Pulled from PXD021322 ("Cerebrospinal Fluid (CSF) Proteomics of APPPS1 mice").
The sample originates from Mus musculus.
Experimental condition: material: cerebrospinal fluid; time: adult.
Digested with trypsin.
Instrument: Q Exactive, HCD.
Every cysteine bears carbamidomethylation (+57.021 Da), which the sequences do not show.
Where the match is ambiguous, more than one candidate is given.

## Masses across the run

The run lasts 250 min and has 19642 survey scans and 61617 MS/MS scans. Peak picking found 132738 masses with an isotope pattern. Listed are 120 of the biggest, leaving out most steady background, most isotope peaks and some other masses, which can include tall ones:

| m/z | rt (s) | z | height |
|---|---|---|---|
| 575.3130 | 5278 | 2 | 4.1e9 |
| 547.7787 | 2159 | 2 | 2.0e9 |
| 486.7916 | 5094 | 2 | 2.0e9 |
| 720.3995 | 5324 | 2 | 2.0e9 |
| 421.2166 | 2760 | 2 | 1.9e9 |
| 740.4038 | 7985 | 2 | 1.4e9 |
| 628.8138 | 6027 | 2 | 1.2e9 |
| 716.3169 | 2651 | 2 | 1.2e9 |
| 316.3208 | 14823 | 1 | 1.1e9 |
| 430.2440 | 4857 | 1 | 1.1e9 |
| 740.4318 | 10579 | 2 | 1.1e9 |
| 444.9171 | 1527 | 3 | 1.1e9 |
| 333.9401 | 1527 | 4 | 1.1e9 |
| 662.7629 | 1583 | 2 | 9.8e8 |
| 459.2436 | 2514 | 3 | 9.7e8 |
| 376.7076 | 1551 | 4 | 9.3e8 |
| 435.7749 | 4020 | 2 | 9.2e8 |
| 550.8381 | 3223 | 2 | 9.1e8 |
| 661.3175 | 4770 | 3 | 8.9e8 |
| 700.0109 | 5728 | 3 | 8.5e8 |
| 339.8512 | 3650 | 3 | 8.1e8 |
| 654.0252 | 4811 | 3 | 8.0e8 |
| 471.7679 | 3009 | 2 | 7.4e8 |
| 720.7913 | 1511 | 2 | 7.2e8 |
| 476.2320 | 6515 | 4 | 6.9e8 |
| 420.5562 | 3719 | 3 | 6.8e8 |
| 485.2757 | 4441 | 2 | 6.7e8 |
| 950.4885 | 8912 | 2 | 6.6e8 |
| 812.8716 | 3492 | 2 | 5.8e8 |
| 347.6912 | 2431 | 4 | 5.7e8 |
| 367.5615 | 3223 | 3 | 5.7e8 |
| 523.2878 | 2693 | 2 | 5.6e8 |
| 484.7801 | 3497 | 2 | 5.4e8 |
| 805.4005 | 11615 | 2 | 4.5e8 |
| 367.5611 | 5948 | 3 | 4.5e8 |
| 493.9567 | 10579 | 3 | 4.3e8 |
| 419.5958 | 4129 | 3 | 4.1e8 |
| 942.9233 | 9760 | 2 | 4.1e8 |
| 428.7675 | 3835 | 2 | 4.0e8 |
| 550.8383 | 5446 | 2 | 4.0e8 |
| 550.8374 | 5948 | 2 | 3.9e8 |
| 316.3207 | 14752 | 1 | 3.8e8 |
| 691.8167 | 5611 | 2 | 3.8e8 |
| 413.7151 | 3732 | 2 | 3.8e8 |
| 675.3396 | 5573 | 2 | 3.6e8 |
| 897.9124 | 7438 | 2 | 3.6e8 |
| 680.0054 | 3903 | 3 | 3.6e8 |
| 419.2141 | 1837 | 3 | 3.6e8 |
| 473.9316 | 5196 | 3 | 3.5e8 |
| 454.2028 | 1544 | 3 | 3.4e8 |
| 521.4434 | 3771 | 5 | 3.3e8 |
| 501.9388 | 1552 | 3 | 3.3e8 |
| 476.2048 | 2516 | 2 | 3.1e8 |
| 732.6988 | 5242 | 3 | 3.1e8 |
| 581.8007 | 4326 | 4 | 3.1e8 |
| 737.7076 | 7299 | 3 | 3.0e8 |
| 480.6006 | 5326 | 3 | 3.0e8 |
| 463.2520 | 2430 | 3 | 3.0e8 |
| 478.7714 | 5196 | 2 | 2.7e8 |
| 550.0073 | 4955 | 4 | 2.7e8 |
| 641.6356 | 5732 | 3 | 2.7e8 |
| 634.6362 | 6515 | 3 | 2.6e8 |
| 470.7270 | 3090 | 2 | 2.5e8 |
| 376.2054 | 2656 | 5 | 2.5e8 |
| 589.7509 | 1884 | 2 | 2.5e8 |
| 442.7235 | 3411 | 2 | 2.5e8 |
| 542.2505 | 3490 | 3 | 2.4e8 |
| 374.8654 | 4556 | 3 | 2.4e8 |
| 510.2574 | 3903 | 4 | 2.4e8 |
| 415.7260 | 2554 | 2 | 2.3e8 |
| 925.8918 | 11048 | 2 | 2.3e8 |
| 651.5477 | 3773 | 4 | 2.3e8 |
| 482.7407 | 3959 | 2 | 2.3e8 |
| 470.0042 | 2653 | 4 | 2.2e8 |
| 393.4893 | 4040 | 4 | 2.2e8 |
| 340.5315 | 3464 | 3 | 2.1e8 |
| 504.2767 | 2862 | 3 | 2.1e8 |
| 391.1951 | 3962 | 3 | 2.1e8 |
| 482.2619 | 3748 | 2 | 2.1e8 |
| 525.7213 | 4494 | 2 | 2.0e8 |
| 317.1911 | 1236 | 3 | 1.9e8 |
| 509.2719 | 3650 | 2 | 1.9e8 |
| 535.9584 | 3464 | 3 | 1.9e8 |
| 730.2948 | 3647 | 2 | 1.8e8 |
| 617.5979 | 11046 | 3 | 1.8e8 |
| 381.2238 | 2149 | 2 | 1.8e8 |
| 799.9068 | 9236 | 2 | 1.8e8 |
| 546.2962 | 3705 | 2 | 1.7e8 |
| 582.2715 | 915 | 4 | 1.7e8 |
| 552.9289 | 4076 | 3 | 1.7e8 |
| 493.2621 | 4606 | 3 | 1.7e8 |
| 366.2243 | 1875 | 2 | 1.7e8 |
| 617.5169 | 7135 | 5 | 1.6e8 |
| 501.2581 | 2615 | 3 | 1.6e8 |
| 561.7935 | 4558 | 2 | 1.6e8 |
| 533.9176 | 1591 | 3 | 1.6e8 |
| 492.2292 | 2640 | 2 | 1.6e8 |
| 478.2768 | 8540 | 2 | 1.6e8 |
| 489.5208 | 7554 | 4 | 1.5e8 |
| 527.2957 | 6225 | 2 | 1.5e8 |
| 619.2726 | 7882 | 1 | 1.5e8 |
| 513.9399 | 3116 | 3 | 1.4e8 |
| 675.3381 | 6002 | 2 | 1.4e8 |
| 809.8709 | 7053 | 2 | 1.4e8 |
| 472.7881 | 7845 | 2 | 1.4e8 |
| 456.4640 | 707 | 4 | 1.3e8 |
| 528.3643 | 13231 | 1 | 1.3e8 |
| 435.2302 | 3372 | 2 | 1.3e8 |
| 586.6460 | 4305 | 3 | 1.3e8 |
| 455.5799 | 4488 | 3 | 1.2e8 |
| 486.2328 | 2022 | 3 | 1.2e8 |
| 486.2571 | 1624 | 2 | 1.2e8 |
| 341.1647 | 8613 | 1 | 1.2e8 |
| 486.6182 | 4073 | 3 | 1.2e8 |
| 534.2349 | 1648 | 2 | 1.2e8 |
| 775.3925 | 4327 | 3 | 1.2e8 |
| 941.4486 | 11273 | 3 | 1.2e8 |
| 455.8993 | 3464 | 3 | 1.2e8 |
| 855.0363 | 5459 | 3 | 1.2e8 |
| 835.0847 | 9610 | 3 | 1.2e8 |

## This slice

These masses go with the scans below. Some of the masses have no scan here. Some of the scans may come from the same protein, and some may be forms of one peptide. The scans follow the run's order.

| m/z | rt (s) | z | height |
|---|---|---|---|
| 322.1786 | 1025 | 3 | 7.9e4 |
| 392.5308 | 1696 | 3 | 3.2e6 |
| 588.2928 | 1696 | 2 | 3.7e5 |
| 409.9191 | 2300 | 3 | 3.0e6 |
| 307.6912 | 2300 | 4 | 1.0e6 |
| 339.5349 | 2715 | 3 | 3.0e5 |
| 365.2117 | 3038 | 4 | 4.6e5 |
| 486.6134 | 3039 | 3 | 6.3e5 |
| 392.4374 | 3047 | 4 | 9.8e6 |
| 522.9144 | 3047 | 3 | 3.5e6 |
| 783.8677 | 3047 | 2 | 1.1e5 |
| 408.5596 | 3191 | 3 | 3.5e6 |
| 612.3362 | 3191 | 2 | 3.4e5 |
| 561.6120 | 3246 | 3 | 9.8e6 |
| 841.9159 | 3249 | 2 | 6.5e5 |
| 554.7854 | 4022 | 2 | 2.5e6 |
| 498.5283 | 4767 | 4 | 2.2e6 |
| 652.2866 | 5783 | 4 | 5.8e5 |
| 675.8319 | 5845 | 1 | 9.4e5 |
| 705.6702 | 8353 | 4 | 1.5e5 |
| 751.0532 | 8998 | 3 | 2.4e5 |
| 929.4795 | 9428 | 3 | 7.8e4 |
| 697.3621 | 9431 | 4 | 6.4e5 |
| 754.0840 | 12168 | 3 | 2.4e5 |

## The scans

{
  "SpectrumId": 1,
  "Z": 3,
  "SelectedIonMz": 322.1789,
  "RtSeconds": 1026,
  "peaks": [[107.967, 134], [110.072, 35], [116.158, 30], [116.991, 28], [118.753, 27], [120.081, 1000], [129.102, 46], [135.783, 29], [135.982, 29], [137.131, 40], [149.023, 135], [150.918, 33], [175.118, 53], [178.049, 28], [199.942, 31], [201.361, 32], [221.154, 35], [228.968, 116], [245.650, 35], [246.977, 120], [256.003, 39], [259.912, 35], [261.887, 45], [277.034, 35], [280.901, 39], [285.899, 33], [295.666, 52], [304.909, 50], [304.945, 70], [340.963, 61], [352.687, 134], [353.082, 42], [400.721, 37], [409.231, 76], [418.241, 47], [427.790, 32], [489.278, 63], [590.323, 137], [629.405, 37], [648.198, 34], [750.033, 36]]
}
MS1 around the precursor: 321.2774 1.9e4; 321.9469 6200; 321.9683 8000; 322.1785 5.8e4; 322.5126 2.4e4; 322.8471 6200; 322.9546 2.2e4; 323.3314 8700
Peaks accounted for:
m/z 175.118: y1+ +R
m/z 418.241: y3+ +KD
m/z 489.278: y4+ +A
m/z 590.323: y5+ +T
m/z 295.666: y5++
m/z 352.687: y6++ +N
m/z 409.231: y7++ +L
m/z 400.721: y7-NH3++
m/z 120.081: F immonium
Top candidate: FLNTAKDR
Confidence in the match: 0.99
Source protein: Complement C3 (C3, P01027)

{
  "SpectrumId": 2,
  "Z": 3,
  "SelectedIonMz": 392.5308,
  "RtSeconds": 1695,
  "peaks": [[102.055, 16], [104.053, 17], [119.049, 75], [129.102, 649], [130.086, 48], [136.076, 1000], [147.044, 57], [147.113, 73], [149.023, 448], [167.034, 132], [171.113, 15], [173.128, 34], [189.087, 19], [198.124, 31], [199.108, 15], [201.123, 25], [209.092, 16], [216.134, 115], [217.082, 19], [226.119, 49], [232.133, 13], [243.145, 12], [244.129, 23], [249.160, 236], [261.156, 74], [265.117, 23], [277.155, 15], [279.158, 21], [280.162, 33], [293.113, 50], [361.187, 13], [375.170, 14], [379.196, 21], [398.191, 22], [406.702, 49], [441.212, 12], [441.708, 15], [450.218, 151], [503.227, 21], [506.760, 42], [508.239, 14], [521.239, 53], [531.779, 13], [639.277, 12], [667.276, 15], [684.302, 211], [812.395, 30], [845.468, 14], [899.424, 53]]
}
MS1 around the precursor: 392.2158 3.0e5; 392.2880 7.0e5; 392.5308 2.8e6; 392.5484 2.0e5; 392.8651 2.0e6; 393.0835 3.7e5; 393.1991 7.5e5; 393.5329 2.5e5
Peaks accounted for:
m/z 147.113: y1+ +K
m/z 261.156: y2+ +N
m/z 521.239: y4+ +EM
m/z 684.302: y5+ +Y
m/z 812.395: y6+ +K
m/z 406.702: y6++
m/z 899.424: y7+ +S
m/z 450.218: y7++
m/z 506.760: y8++ +I
m/z 277.155: b2+ +YI
m/z 129.102: y1-H2O+
m/z 130.086: y1-NH3+
m/z 243.145: y2-H2O+
m/z 244.129: y2-NH3+
m/z 375.170: y3-NH3+
m/z 503.227: y4-H2O+
m/z 667.276: y5-NH3+
m/z 398.191: y6-NH3++
m/z 441.212: y7-H2O++
m/z 441.708: y7-NH3++
m/z 249.160: a2+
m/z 173.128: int IS-CO
m/z 198.124: int SK-H2O
m/z 201.123: int IS
m/z 216.134: int SK
m/z 265.117: int YE-CO
m/z 293.113: int YE
m/z 361.187: int SKY-H2O
m/z 379.196: int SKY
m/z 508.239: int SKYE
m/z 102.055: E immonium
m/z 104.053: M immonium
m/z 136.076: Y immonium
Top candidate: YISKYEMNK
Confidence in the match: 0.99
Source protein: Complement C3 (C3, P01027)

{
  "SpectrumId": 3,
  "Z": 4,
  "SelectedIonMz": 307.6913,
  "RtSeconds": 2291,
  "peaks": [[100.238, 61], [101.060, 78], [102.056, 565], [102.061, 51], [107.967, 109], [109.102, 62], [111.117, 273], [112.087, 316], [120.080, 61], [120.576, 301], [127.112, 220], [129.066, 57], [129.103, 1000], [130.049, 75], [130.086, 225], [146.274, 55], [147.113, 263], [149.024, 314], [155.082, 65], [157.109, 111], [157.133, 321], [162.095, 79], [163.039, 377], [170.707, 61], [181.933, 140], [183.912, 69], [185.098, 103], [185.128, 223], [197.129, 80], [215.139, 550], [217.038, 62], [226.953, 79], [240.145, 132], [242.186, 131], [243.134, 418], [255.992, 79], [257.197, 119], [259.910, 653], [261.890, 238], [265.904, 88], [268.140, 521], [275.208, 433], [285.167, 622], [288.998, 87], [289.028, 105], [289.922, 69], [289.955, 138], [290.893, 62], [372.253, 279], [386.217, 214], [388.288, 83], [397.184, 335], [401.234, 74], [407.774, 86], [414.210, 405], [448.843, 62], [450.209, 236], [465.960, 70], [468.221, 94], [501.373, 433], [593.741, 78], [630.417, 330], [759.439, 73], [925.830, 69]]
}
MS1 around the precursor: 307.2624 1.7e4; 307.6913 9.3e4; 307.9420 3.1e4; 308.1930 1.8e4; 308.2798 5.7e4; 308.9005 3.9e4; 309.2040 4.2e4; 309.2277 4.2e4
Peaks accounted for:
m/z 147.113: y1+ +K
m/z 275.208: y2+ +K
m/z 388.288: y3+ +I
m/z 501.373: y4+ +L
m/z 630.417: y5+ +E
m/z 372.253: y6++ +L
m/z 407.774: y7++ +A
m/z 285.167: b2+ +RQ
m/z 414.210: b3+ +E
m/z 129.103: y1-H2O+
m/z 130.086: y1-NH3+
m/z 257.197: y2-H2O+
m/z 268.140: b2-NH3+
m/z 397.184: b3-NH3+
m/z 468.221: b4-NH3+
m/z 386.217: a3+
m/z 102.056: E immonium
m/z 112.087: R-NH3 immonium
Top candidate: RQEALELIKK
Confidence in the match: 0.99
Source protein: Complement C3 (C3, P01027)

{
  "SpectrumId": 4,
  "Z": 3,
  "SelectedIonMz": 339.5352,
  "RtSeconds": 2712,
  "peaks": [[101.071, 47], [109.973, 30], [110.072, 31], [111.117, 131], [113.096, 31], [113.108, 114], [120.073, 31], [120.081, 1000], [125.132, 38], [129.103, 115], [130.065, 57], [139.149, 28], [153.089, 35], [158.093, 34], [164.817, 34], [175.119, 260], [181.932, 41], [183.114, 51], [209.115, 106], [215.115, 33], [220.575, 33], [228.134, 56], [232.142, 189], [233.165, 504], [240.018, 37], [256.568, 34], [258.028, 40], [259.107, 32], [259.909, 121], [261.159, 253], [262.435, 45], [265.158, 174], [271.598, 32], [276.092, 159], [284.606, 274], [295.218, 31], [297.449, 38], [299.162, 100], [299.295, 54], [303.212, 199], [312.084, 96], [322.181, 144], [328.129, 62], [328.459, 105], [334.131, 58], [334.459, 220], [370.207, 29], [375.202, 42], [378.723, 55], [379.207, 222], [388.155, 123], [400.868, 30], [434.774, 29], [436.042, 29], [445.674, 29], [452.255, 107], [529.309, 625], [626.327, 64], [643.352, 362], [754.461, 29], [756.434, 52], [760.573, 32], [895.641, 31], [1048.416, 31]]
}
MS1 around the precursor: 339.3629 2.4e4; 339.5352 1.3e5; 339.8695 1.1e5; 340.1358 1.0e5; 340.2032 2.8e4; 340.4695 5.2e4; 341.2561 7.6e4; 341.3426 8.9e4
Peaks accounted for:
m/z 175.119: y1+ +R
m/z 303.212: y2+ +K
m/z 529.309: y4+ +PE
m/z 265.158: y4++
m/z 643.352: y5+ +N
m/z 322.181: y5++
m/z 756.434: y6+ +L
m/z 378.723: y6++
m/z 452.255: y7++ +F
m/z 261.159: b2+ +IF
m/z 158.093: y1-NH3+
m/z 626.327: y5-NH3+
m/z 370.207: y6-NH3++
m/z 233.165: a2+
m/z 228.134: int LN
m/z 375.202: int FLN
m/z 120.081: F immonium
Top candidate: IFLNPEKR
Confidence in the match: 0.99
Source protein: Procollagen-lysine,2-oxoglutarate 5-dioxygenase 1 (Plod1, Q9R0E2)

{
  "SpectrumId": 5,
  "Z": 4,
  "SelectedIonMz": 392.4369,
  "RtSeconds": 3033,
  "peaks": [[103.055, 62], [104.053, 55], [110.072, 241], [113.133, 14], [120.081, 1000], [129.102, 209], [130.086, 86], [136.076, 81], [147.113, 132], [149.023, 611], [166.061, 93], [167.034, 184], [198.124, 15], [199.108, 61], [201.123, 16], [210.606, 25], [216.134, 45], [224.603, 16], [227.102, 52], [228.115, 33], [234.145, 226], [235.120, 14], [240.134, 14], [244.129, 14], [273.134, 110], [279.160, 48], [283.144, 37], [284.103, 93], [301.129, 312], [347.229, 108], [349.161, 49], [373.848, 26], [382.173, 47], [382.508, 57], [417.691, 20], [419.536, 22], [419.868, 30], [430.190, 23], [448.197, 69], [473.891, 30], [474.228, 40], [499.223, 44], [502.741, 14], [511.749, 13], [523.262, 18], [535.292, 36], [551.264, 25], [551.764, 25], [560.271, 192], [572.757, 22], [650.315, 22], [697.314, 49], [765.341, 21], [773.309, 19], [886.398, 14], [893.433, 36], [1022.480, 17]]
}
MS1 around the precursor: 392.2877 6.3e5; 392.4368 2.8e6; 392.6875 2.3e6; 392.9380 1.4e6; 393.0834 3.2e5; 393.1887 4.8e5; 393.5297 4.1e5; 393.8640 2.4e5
Peaks accounted for:
m/z 147.113: y1+ +K
m/z 234.145: y2+ +S
m/z 347.229: y3+ +L
m/z 535.292: y5+ +GM
m/z 650.315: y6+ +D
m/z 765.341: y7+ +D
m/z 893.433: y8+ +K
m/z 1022.480: y9+ +E
m/z 511.749: y9++
m/z 560.271: y10++ +P
m/z 373.848: y10+++
m/z 419.536: y11+++ +H
m/z 473.891: y12+++ +Y
m/z 448.197: b3+ +FYH
m/z 224.603: b3++
m/z 129.102: y1-H2O+
m/z 130.086: y1-NH3+
m/z 216.134: y2-H2O+
m/z 502.741: y9-H2O++
m/z 551.264: y10-H2O++
m/z 430.190: b3-H2O+
m/z 283.144: a2+
m/z 199.108: int PE-CO
m/z 201.123: int LS
m/z 227.102: int PE
m/z 235.120: int HP
m/z 244.129: int KD
m/z 273.134: int YH-CO
m/z 301.129: int YH
m/z 104.053: M immonium
m/z 110.072: H immonium
m/z 120.081: F immonium
m/z 136.076: Y immonium
m/z 419.868: y11+++ 13C
m/z 474.228: y12+++ 13C
m/z 551.764: y10-H2O++ 13C
Top candidate: FYHPEKDDGMLSK
Confidence in the match: 0.95
Source protein: Complement C3 (C3, P01027)

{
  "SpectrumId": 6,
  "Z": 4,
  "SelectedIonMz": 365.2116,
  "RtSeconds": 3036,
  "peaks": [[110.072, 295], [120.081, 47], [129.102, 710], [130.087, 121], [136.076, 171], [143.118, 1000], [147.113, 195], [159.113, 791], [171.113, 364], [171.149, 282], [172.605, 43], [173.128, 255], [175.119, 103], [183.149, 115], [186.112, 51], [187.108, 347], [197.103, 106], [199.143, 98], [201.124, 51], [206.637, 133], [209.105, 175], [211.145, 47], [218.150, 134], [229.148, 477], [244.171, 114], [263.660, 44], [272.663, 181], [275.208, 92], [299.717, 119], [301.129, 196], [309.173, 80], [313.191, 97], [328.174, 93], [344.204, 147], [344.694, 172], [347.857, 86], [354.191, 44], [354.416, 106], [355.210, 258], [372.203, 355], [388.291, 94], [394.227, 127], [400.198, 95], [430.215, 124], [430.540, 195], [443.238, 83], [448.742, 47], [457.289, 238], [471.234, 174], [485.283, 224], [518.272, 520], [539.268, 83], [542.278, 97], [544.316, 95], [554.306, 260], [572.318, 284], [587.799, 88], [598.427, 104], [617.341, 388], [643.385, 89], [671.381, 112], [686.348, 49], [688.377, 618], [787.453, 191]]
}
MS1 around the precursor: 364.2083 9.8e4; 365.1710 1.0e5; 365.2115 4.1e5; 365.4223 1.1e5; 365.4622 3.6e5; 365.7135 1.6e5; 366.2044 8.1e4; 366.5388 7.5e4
Peaks accounted for:
m/z 147.113: y1+ +K
m/z 218.150: y2+ +A
m/z 355.210: y3+ +H
m/z 518.272: y4+ +Y
m/z 617.341: y5+ +V
m/z 309.173: y5++
m/z 688.377: y6+ +A
m/z 344.694: y6++
m/z 787.453: y7+ +V
m/z 394.227: y7++
m/z 372.203: b4+
m/z 485.283: b5+ +L
m/z 572.318: b6+ +S
m/z 671.381: b7+ +V
m/z 129.102: y1-H2O+
m/z 130.087: y1-NH3+
m/z 201.124: y2-NH3+
m/z 197.103: b2-NH3+
m/z 354.191: b4-H2O+
m/z 554.306: b6-H2O+
m/z 344.204: a4+
m/z 457.289: a5+
m/z 544.316: a6+
m/z 643.385: a7+
m/z 400.198: int VYH
m/z 471.234: int AVYH
m/z 110.072: H immonium
m/z 136.076: Y immonium
Top candidate: GRGTLSVVAVYHAK
Confidence in the match: 0.99
Source protein: Complement C3 (C3, P01027)

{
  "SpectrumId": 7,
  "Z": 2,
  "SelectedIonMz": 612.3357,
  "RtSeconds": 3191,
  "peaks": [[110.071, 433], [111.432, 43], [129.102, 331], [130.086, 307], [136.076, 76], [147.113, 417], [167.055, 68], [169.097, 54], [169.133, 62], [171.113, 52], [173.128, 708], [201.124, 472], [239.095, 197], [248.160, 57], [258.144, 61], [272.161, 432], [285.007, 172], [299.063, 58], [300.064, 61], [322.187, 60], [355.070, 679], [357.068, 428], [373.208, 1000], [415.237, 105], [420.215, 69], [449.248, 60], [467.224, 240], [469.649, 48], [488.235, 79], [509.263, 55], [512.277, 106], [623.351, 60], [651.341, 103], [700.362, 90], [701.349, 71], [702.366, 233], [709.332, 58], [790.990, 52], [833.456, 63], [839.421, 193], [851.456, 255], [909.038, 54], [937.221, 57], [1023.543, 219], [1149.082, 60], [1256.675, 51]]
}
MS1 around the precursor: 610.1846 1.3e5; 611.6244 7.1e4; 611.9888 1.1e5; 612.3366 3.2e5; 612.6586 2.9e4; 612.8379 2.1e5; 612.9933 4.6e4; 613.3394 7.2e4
Peaks accounted for:
m/z 147.113: y1+ +K
m/z 373.208: y3+ +PE
m/z 488.235: y4+ +D
m/z 702.366: y6+ +TL
m/z 839.421: y7+ +H
m/z 420.215: y7++
m/z 1023.543: y9+ +AI
m/z 512.277: y9++
m/z 201.124: b2+ +TV
m/z 272.161: b3+ +A
m/z 623.351: b6+ +IHT
m/z 851.456: b8+ +LD
m/z 129.102: y1-H2O+
m/z 130.086: y1-NH3+
m/z 258.144: y2-H2O+
m/z 833.456: b8-H2O+
m/z 173.128: a2+
m/z 171.113: int VA
m/z 322.187: int AIH
m/z 467.224: int HTLD
m/z 110.071: H immonium
Top candidate: TVAIHTLDPEK
Confidence in the match: 0.99
Source protein: Complement C3 (C3, P01027)

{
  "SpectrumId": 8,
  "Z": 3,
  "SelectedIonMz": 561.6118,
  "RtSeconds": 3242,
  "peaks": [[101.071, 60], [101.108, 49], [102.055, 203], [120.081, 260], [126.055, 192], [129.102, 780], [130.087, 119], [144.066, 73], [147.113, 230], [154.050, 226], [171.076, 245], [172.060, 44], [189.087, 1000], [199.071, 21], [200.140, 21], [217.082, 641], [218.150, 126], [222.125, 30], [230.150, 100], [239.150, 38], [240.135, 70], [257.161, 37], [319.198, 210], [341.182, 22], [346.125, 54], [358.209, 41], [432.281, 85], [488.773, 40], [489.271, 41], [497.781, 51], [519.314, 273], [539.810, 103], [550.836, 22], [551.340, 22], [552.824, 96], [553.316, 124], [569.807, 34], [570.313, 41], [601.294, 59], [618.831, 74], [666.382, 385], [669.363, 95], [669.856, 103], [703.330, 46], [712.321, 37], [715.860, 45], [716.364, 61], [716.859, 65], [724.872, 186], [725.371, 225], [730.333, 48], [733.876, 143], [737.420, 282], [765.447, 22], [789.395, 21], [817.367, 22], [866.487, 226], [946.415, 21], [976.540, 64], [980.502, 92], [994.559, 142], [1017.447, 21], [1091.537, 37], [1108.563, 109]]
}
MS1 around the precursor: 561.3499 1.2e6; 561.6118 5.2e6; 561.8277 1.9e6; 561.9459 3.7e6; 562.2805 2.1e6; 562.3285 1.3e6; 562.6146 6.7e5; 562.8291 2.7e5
Peaks accounted for:
m/z 147.113: y1+ +K
m/z 218.150: y2+ +A
m/z 319.198: y3+ +T
m/z 432.281: y4+ +L
m/z 519.314: y5+ +S
m/z 666.382: y6+ +F
m/z 737.420: y7+ +A
m/z 980.502: y9+ +NE
m/z 1108.563: y10+ +Q
m/z 618.831: y11++ +K
m/z 669.363: y12++ +T
m/z 733.876: y13++ +E
m/z 217.082: b2+ +SE
m/z 346.125: b3+ +E
m/z 703.330: b6+ +TKQ
m/z 817.367: b7+ +N
m/z 946.415: b8+ +E
m/z 1017.447: b9+ +A
m/z 129.102: y1-H2O+
m/z 130.087: y1-NH3+
m/z 200.140: y2-H2O+
m/z 1091.537: y10-NH3+
m/z 724.872: y13-H2O++
m/z 725.371: y13-NH3++
m/z 789.395: y14-H2O++
m/z 199.071: b2-H2O+
m/z 189.087: a2+
m/z 230.150: int TK
m/z 257.161: int KQ
m/z 358.209: int TKQ
m/z 101.071: Q immonium
m/z 101.108: K immonium
m/z 102.055: E immonium
m/z 120.081: F immonium
Top candidate: SEETKQNEAFSLTAK
Confidence in the match: 0.99
Source protein: Complement C3 (C3, P01027)

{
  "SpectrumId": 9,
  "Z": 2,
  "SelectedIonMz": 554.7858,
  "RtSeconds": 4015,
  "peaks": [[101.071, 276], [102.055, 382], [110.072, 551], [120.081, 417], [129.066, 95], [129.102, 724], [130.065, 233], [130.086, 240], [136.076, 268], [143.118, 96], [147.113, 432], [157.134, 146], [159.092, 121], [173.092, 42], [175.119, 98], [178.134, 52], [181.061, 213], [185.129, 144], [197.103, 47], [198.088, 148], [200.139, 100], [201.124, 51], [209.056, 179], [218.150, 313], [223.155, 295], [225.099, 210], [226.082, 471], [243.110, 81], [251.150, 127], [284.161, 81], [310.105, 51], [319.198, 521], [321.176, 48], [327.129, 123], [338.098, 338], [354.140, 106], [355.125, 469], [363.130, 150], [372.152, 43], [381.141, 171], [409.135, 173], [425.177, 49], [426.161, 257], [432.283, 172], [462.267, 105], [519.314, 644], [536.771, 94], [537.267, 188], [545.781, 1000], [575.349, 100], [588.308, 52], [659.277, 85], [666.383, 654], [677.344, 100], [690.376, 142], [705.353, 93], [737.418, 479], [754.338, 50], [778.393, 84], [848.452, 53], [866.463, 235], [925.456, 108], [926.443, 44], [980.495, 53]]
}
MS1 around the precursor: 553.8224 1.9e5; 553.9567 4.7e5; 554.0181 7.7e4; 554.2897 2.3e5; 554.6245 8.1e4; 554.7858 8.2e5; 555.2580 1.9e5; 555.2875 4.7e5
Compared with scan 8, the neutral mass is about 574.26 Da lighter. Recurring here: scan 8's y1+, y2+, y3+, y4+, y5+, y6+ and y7+. Moved by the same mass: that scan's b7+ to 243.110 (b2+ here), b8+ to 372.152 (b3+ here).
Peaks accounted for:
m/z 147.113: y1+ +K
m/z 218.150: y2+ +A
m/z 319.198: y3+ +T
m/z 432.283: y4+ +L
m/z 519.314: y5+ +S
m/z 666.383: y6+ +F
m/z 737.418: y7+ +A
m/z 866.463: y8+ +E
m/z 243.110: b2+ +QN
m/z 372.152: b3+ +E
m/z 129.102: y1-H2O+
m/z 130.086: y1-NH3+
m/z 200.139: y2-H2O+
m/z 201.124: y2-NH3+
m/z 848.452: y8-H2O+
m/z 225.099: b2-H2O+
m/z 226.082: b2-NH3+
m/z 354.140: b3-H2O+
m/z 355.125: b3-NH3+
m/z 425.177: b4-H2O+
m/z 426.161: b4-NH3+
m/z 659.277: b6-H2O+
m/z 101.071: a1+
m/z 545.781: prec-H2O++
m/z 173.092: int TA
m/z 102.055: E immonium
m/z 120.081: F immonium
Top candidate: QNEAFSLTAK
Confidence in the match: 0.99
Source protein: Complement C3 (C3, P01027)

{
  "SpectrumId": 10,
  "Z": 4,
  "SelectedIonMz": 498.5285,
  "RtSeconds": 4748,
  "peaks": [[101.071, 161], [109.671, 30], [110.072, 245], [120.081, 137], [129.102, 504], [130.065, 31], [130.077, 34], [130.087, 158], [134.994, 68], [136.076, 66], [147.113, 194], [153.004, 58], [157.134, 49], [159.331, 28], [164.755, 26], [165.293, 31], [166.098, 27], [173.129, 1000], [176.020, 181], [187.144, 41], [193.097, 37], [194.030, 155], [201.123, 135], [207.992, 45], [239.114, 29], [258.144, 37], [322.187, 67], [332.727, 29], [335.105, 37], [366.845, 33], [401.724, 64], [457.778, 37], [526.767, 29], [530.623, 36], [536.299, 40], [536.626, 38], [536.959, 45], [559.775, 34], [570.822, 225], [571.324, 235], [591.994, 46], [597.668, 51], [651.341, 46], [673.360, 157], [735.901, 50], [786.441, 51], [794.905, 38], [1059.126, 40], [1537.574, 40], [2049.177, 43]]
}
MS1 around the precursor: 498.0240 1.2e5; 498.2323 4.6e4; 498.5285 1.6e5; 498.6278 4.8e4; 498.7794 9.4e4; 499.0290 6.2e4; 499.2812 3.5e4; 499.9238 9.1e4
Peaks accounted for:
m/z 147.113: y1+ +K
m/z 673.360: y7+
m/z 786.441: y8+ +L
m/z 457.778: y9++ +K
m/z 570.822: y11++ +PE
m/z 536.299: y15+++
m/z 597.668: y17+++ +AI
m/z 201.123: b2+ +TV
m/z 129.102: y1-H2O+
m/z 130.087: y1-NH3+
m/z 258.144: y2-NH3+
m/z 173.129: a2+
m/z 239.114: int HT
m/z 322.187: int AIH
m/z 101.071: Q immonium
m/z 110.072: H immonium
m/z 571.324: y11++ 13C
Top candidate: TVAIHTLDPEKLGQGGVQK
Confidence in the match: 0.90
Source protein: Complement C3 (C3, P01027)

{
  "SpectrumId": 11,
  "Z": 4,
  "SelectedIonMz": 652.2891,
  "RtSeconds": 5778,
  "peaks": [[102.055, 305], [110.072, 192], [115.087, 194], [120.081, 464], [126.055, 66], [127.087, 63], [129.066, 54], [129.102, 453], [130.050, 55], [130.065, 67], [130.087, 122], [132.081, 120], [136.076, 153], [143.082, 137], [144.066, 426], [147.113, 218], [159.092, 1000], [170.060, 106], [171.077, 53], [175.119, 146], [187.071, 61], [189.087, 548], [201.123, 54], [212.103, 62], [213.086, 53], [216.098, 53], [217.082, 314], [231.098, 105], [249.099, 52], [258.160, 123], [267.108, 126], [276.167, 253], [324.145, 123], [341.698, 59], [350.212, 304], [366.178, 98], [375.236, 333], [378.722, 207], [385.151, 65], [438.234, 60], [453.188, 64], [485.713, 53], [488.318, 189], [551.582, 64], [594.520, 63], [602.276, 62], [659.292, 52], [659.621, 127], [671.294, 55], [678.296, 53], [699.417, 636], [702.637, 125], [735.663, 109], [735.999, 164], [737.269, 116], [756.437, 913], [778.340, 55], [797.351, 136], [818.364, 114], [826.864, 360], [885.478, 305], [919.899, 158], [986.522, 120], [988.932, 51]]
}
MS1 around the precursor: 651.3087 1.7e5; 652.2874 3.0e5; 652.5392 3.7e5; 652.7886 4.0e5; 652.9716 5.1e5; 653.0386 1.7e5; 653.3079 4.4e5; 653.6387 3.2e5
Peaks accounted for:
m/z 147.113: y1+ +K
m/z 438.234: y3+ +YQ
m/z 678.296: y10++
m/z 778.340: y12++ +EA
m/z 826.864: y13++ +P
m/z 551.582: y13+++
m/z 919.899: y14++ +W
m/z 659.292: y15+++ +H
m/z 797.351: y18+++ +WVE
m/z 217.082: b2+ +DT
m/z 129.102: y1-H2O+
m/z 130.087: y1-NH3+
m/z 385.151: b3-H2O+
m/z 189.087: a2+
m/z 366.178: int VEH
m/z 453.188: int EHW
m/z 102.055: E immonium
m/z 110.072: H immonium
m/z 136.076: Y immonium
m/z 159.092: W immonium
Top candidate: DTWVEHWPEAEECQDQKYQK
Confidence in the match: 0.90
Source protein: Complement C3 (C3, P01027)

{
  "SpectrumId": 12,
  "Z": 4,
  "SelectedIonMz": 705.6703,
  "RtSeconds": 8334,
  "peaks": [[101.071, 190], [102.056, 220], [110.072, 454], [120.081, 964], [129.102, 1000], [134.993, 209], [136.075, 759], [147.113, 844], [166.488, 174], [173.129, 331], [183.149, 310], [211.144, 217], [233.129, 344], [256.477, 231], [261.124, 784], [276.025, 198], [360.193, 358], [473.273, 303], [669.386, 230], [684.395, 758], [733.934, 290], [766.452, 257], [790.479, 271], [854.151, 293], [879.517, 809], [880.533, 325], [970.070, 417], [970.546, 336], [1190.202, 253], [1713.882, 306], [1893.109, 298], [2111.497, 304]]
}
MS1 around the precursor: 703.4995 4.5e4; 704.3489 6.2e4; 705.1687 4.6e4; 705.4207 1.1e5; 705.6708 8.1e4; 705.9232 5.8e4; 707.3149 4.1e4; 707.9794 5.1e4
Peaks accounted for:
m/z 147.113: y1+ +K
m/z 684.395: y12++
m/z 733.934: y13++ +V
m/z 790.479: y14++ +I
m/z 970.070: y17++ +PYV
m/z 211.144: b2+ +IP
m/z 879.517: b9+
m/z 129.102: y1-H2O+
m/z 183.149: a2+
m/z 360.193: int VPY
m/z 473.273: int PYVI
m/z 101.071: Q immonium
m/z 102.056: E immonium
m/z 136.075: Y immonium
Top candidate: IPPKSSVAVPYVIVPLKIGQQEVEVK selected as M+2
Confidence in the match: 0.60
Source protein: Complement C3 (C3, P01027), if the peptide is right

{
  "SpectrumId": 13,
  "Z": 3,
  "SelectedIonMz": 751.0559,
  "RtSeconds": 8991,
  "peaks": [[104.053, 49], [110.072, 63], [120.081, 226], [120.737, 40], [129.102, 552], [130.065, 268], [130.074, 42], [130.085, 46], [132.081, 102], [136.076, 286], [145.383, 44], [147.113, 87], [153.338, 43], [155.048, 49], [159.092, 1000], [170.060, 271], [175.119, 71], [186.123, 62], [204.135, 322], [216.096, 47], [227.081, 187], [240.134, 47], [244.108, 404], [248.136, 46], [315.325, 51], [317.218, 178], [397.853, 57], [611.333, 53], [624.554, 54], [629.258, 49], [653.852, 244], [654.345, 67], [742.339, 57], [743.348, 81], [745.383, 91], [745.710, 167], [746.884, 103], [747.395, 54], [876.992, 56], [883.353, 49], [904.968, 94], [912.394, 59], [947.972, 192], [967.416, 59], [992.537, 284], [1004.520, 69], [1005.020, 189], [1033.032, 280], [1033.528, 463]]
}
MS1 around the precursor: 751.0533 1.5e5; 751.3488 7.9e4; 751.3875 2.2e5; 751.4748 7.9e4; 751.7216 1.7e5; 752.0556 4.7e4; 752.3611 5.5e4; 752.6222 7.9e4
Peaks accounted for:
m/z 147.113: y1+ +K
m/z 204.135: y2+ +G
m/z 317.218: y3+ +I
m/z 992.537: y9+
m/z 653.852: y12++ +GEK
m/z 746.884: y13++ +W
m/z 947.972: y17++
m/z 1004.520: y18++ +L
m/z 1033.032: y19++ +G
m/z 244.108: b2+ +WG
m/z 129.102: y1-H2O+
m/z 130.085: y1-NH3+
m/z 186.123: y2-H2O+
m/z 745.383: prec-NH3+++
m/z 216.096: int NT
m/z 136.076: Y immonium
m/z 159.092: W immonium
m/z 745.710: prec-NH3+++ 13C
m/z 1033.528: y19++ 13C
Top candidate: WGLSSDLWGEKPNTSYIIGK
Confidence in the match: 0.90
Source protein: Complement C3 (C3, P01027)

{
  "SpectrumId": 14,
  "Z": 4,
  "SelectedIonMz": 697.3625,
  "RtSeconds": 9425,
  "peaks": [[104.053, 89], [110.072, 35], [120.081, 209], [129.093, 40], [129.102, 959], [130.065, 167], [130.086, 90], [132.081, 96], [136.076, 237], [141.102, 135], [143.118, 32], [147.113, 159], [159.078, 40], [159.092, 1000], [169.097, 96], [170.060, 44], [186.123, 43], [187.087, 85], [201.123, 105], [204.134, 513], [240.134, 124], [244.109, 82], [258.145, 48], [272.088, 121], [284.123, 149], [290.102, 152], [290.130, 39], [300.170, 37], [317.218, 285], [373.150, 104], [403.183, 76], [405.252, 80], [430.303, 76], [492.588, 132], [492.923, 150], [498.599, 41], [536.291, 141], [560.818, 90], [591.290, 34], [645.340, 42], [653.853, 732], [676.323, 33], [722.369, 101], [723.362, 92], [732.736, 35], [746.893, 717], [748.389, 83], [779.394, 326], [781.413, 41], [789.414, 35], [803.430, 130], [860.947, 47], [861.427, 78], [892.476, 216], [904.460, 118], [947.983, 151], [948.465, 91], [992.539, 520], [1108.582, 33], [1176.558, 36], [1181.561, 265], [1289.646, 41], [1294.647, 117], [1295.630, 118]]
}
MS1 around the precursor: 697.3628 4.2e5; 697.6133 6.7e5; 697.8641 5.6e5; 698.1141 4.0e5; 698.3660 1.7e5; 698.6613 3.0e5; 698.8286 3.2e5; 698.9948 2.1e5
Compared with scan 13, the neutral mass is about 535.28 Da heavier. Recurring here: scan 13's y1+, y2+, y3+, y9+, y12++, y13++ and y17++. Moved by the same mass: that scan's b2+ to 779.394 (b6+ here).
Peaks accounted for:
m/z 147.113: y1+ +K
m/z 204.134: y2+ +G
m/z 317.218: y3+ +I
m/z 430.303: y4+ +I
m/z 992.539: y9+
m/z 560.818: y10++ +K
m/z 653.853: y12++ +GE
m/z 746.893: y13++ +W
m/z 803.430: y14++ +L
m/z 860.947: y15++ +D
m/z 904.460: y16++ +S
m/z 947.983: y17++ +S
m/z 405.252: b3+ +KYL
m/z 536.291: b4+ +M
m/z 722.369: b5+ +W
m/z 779.394: b6+ +G
m/z 892.476: b7+ +L
m/z 1181.561: b10+ +SSD
m/z 591.290: b10++
m/z 1294.647: b11+ +L
m/z 129.102: y1-H2O+
m/z 130.086: y1-NH3+
m/z 186.123: y2-H2O+
m/z 645.340: y12-NH3++
m/z 201.123: int LS
m/z 240.134: int EK-H2O
m/z 244.109: int WG
m/z 258.145: int EK
m/z 300.170: int LW
m/z 373.150: int WGE
m/z 403.183: int LSSD
m/z 104.053: M immonium
m/z 136.076: Y immonium
m/z 159.092: W immonium
Top candidate: KYLMWGLSSDLWGEKPNTSYIIGK
Confidence in the match: 0.99
Source protein: Complement C3 (C3, P01027)

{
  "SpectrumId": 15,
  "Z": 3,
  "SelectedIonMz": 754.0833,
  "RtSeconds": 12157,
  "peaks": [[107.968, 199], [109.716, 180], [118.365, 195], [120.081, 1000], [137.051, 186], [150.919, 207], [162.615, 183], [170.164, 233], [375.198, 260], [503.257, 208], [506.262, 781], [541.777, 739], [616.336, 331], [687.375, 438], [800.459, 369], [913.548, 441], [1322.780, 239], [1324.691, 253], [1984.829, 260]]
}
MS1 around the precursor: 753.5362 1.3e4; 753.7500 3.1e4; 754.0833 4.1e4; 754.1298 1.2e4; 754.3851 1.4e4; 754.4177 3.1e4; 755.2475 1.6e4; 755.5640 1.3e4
Peaks accounted for:
m/z 375.198: y3+ +EAR
m/z 503.257: y4+ +Q
m/z 616.336: y5+ +L
m/z 687.375: y6+ +A
m/z 800.459: y7+ +I
m/z 913.548: y8+ +L
m/z 506.262: b10-H2O++
m/z 541.777: b11-H2O++
m/z 120.081: F immonium
Top candidate: NAKEADVSLTAFVLIALQEAR selected as M+1
Confidence in the match: 0.85
Source protein: Complement C3 (C3, P01027)

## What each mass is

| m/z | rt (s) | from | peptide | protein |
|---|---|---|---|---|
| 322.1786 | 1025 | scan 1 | FLNTAKDR | C3 |
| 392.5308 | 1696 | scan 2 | YISKYEMNK | C3 |
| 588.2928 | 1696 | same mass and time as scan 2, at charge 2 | YISKYEMNK | C3 |
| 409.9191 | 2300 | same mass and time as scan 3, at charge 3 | RQEALELIKK | C3 |
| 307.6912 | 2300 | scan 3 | RQEALELIKK | C3 |
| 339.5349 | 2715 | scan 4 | IFLNPEKR | Plod1 |
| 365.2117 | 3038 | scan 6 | GRGTLSVVAVYHAK | C3 |
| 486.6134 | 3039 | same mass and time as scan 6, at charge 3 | GRGTLSVVAVYHAK | C3 |
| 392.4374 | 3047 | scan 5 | FYHPEKDDGMLSK | C3 |
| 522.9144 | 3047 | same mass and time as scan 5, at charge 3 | FYHPEKDDGMLSK | C3 |
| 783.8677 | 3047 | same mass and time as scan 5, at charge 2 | FYHPEKDDGMLSK | C3 |
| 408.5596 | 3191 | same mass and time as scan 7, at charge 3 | TVAIHTLDPEK | C3 |
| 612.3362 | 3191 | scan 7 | TVAIHTLDPEK | C3 |
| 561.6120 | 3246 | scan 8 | SEETKQNEAFSLTAK | C3 |
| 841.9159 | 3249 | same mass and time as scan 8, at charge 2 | SEETKQNEAFSLTAK | C3 |
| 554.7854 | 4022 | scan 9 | QNEAFSLTAK | C3 |
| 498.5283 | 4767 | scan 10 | TVAIHTLDPEKLGQGGVQK | C3 |
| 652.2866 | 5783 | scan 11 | DTWVEHWPEAEECQDQKYQK | C3 |
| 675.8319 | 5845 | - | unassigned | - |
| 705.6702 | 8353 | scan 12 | IPPKSSVAVPYVIVPLKIGQQEVEVK selected as M+2 (uncertain) | C3, if the peptide is right |
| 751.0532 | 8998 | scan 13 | WGLSSDLWGEKPNTSYIIGK | C3 |
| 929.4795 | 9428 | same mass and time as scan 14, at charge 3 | KYLMWGLSSDLWGEKPNTSYIIGK | C3 |
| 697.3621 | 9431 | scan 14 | KYLMWGLSSDLWGEKPNTSYIIGK | C3 |
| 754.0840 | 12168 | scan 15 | NAKEADVSLTAFVLIALQEAR selected as M+1 | C3 |

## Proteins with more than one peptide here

- Scans 1, 2, 3, 5, 6, 7, 8, 9, 10, 11, 13, 14 and 15: 13 peptides of Complement C3 (C3, P01027). These scans cover residues 941-959, 1042-1051, 1135-1155, 1210-1217, 1321-1335, 1338-1351, 1428-1436, 1492-1504 and 1601-1644 of its 1663 residues. Scan 12 may belong here too.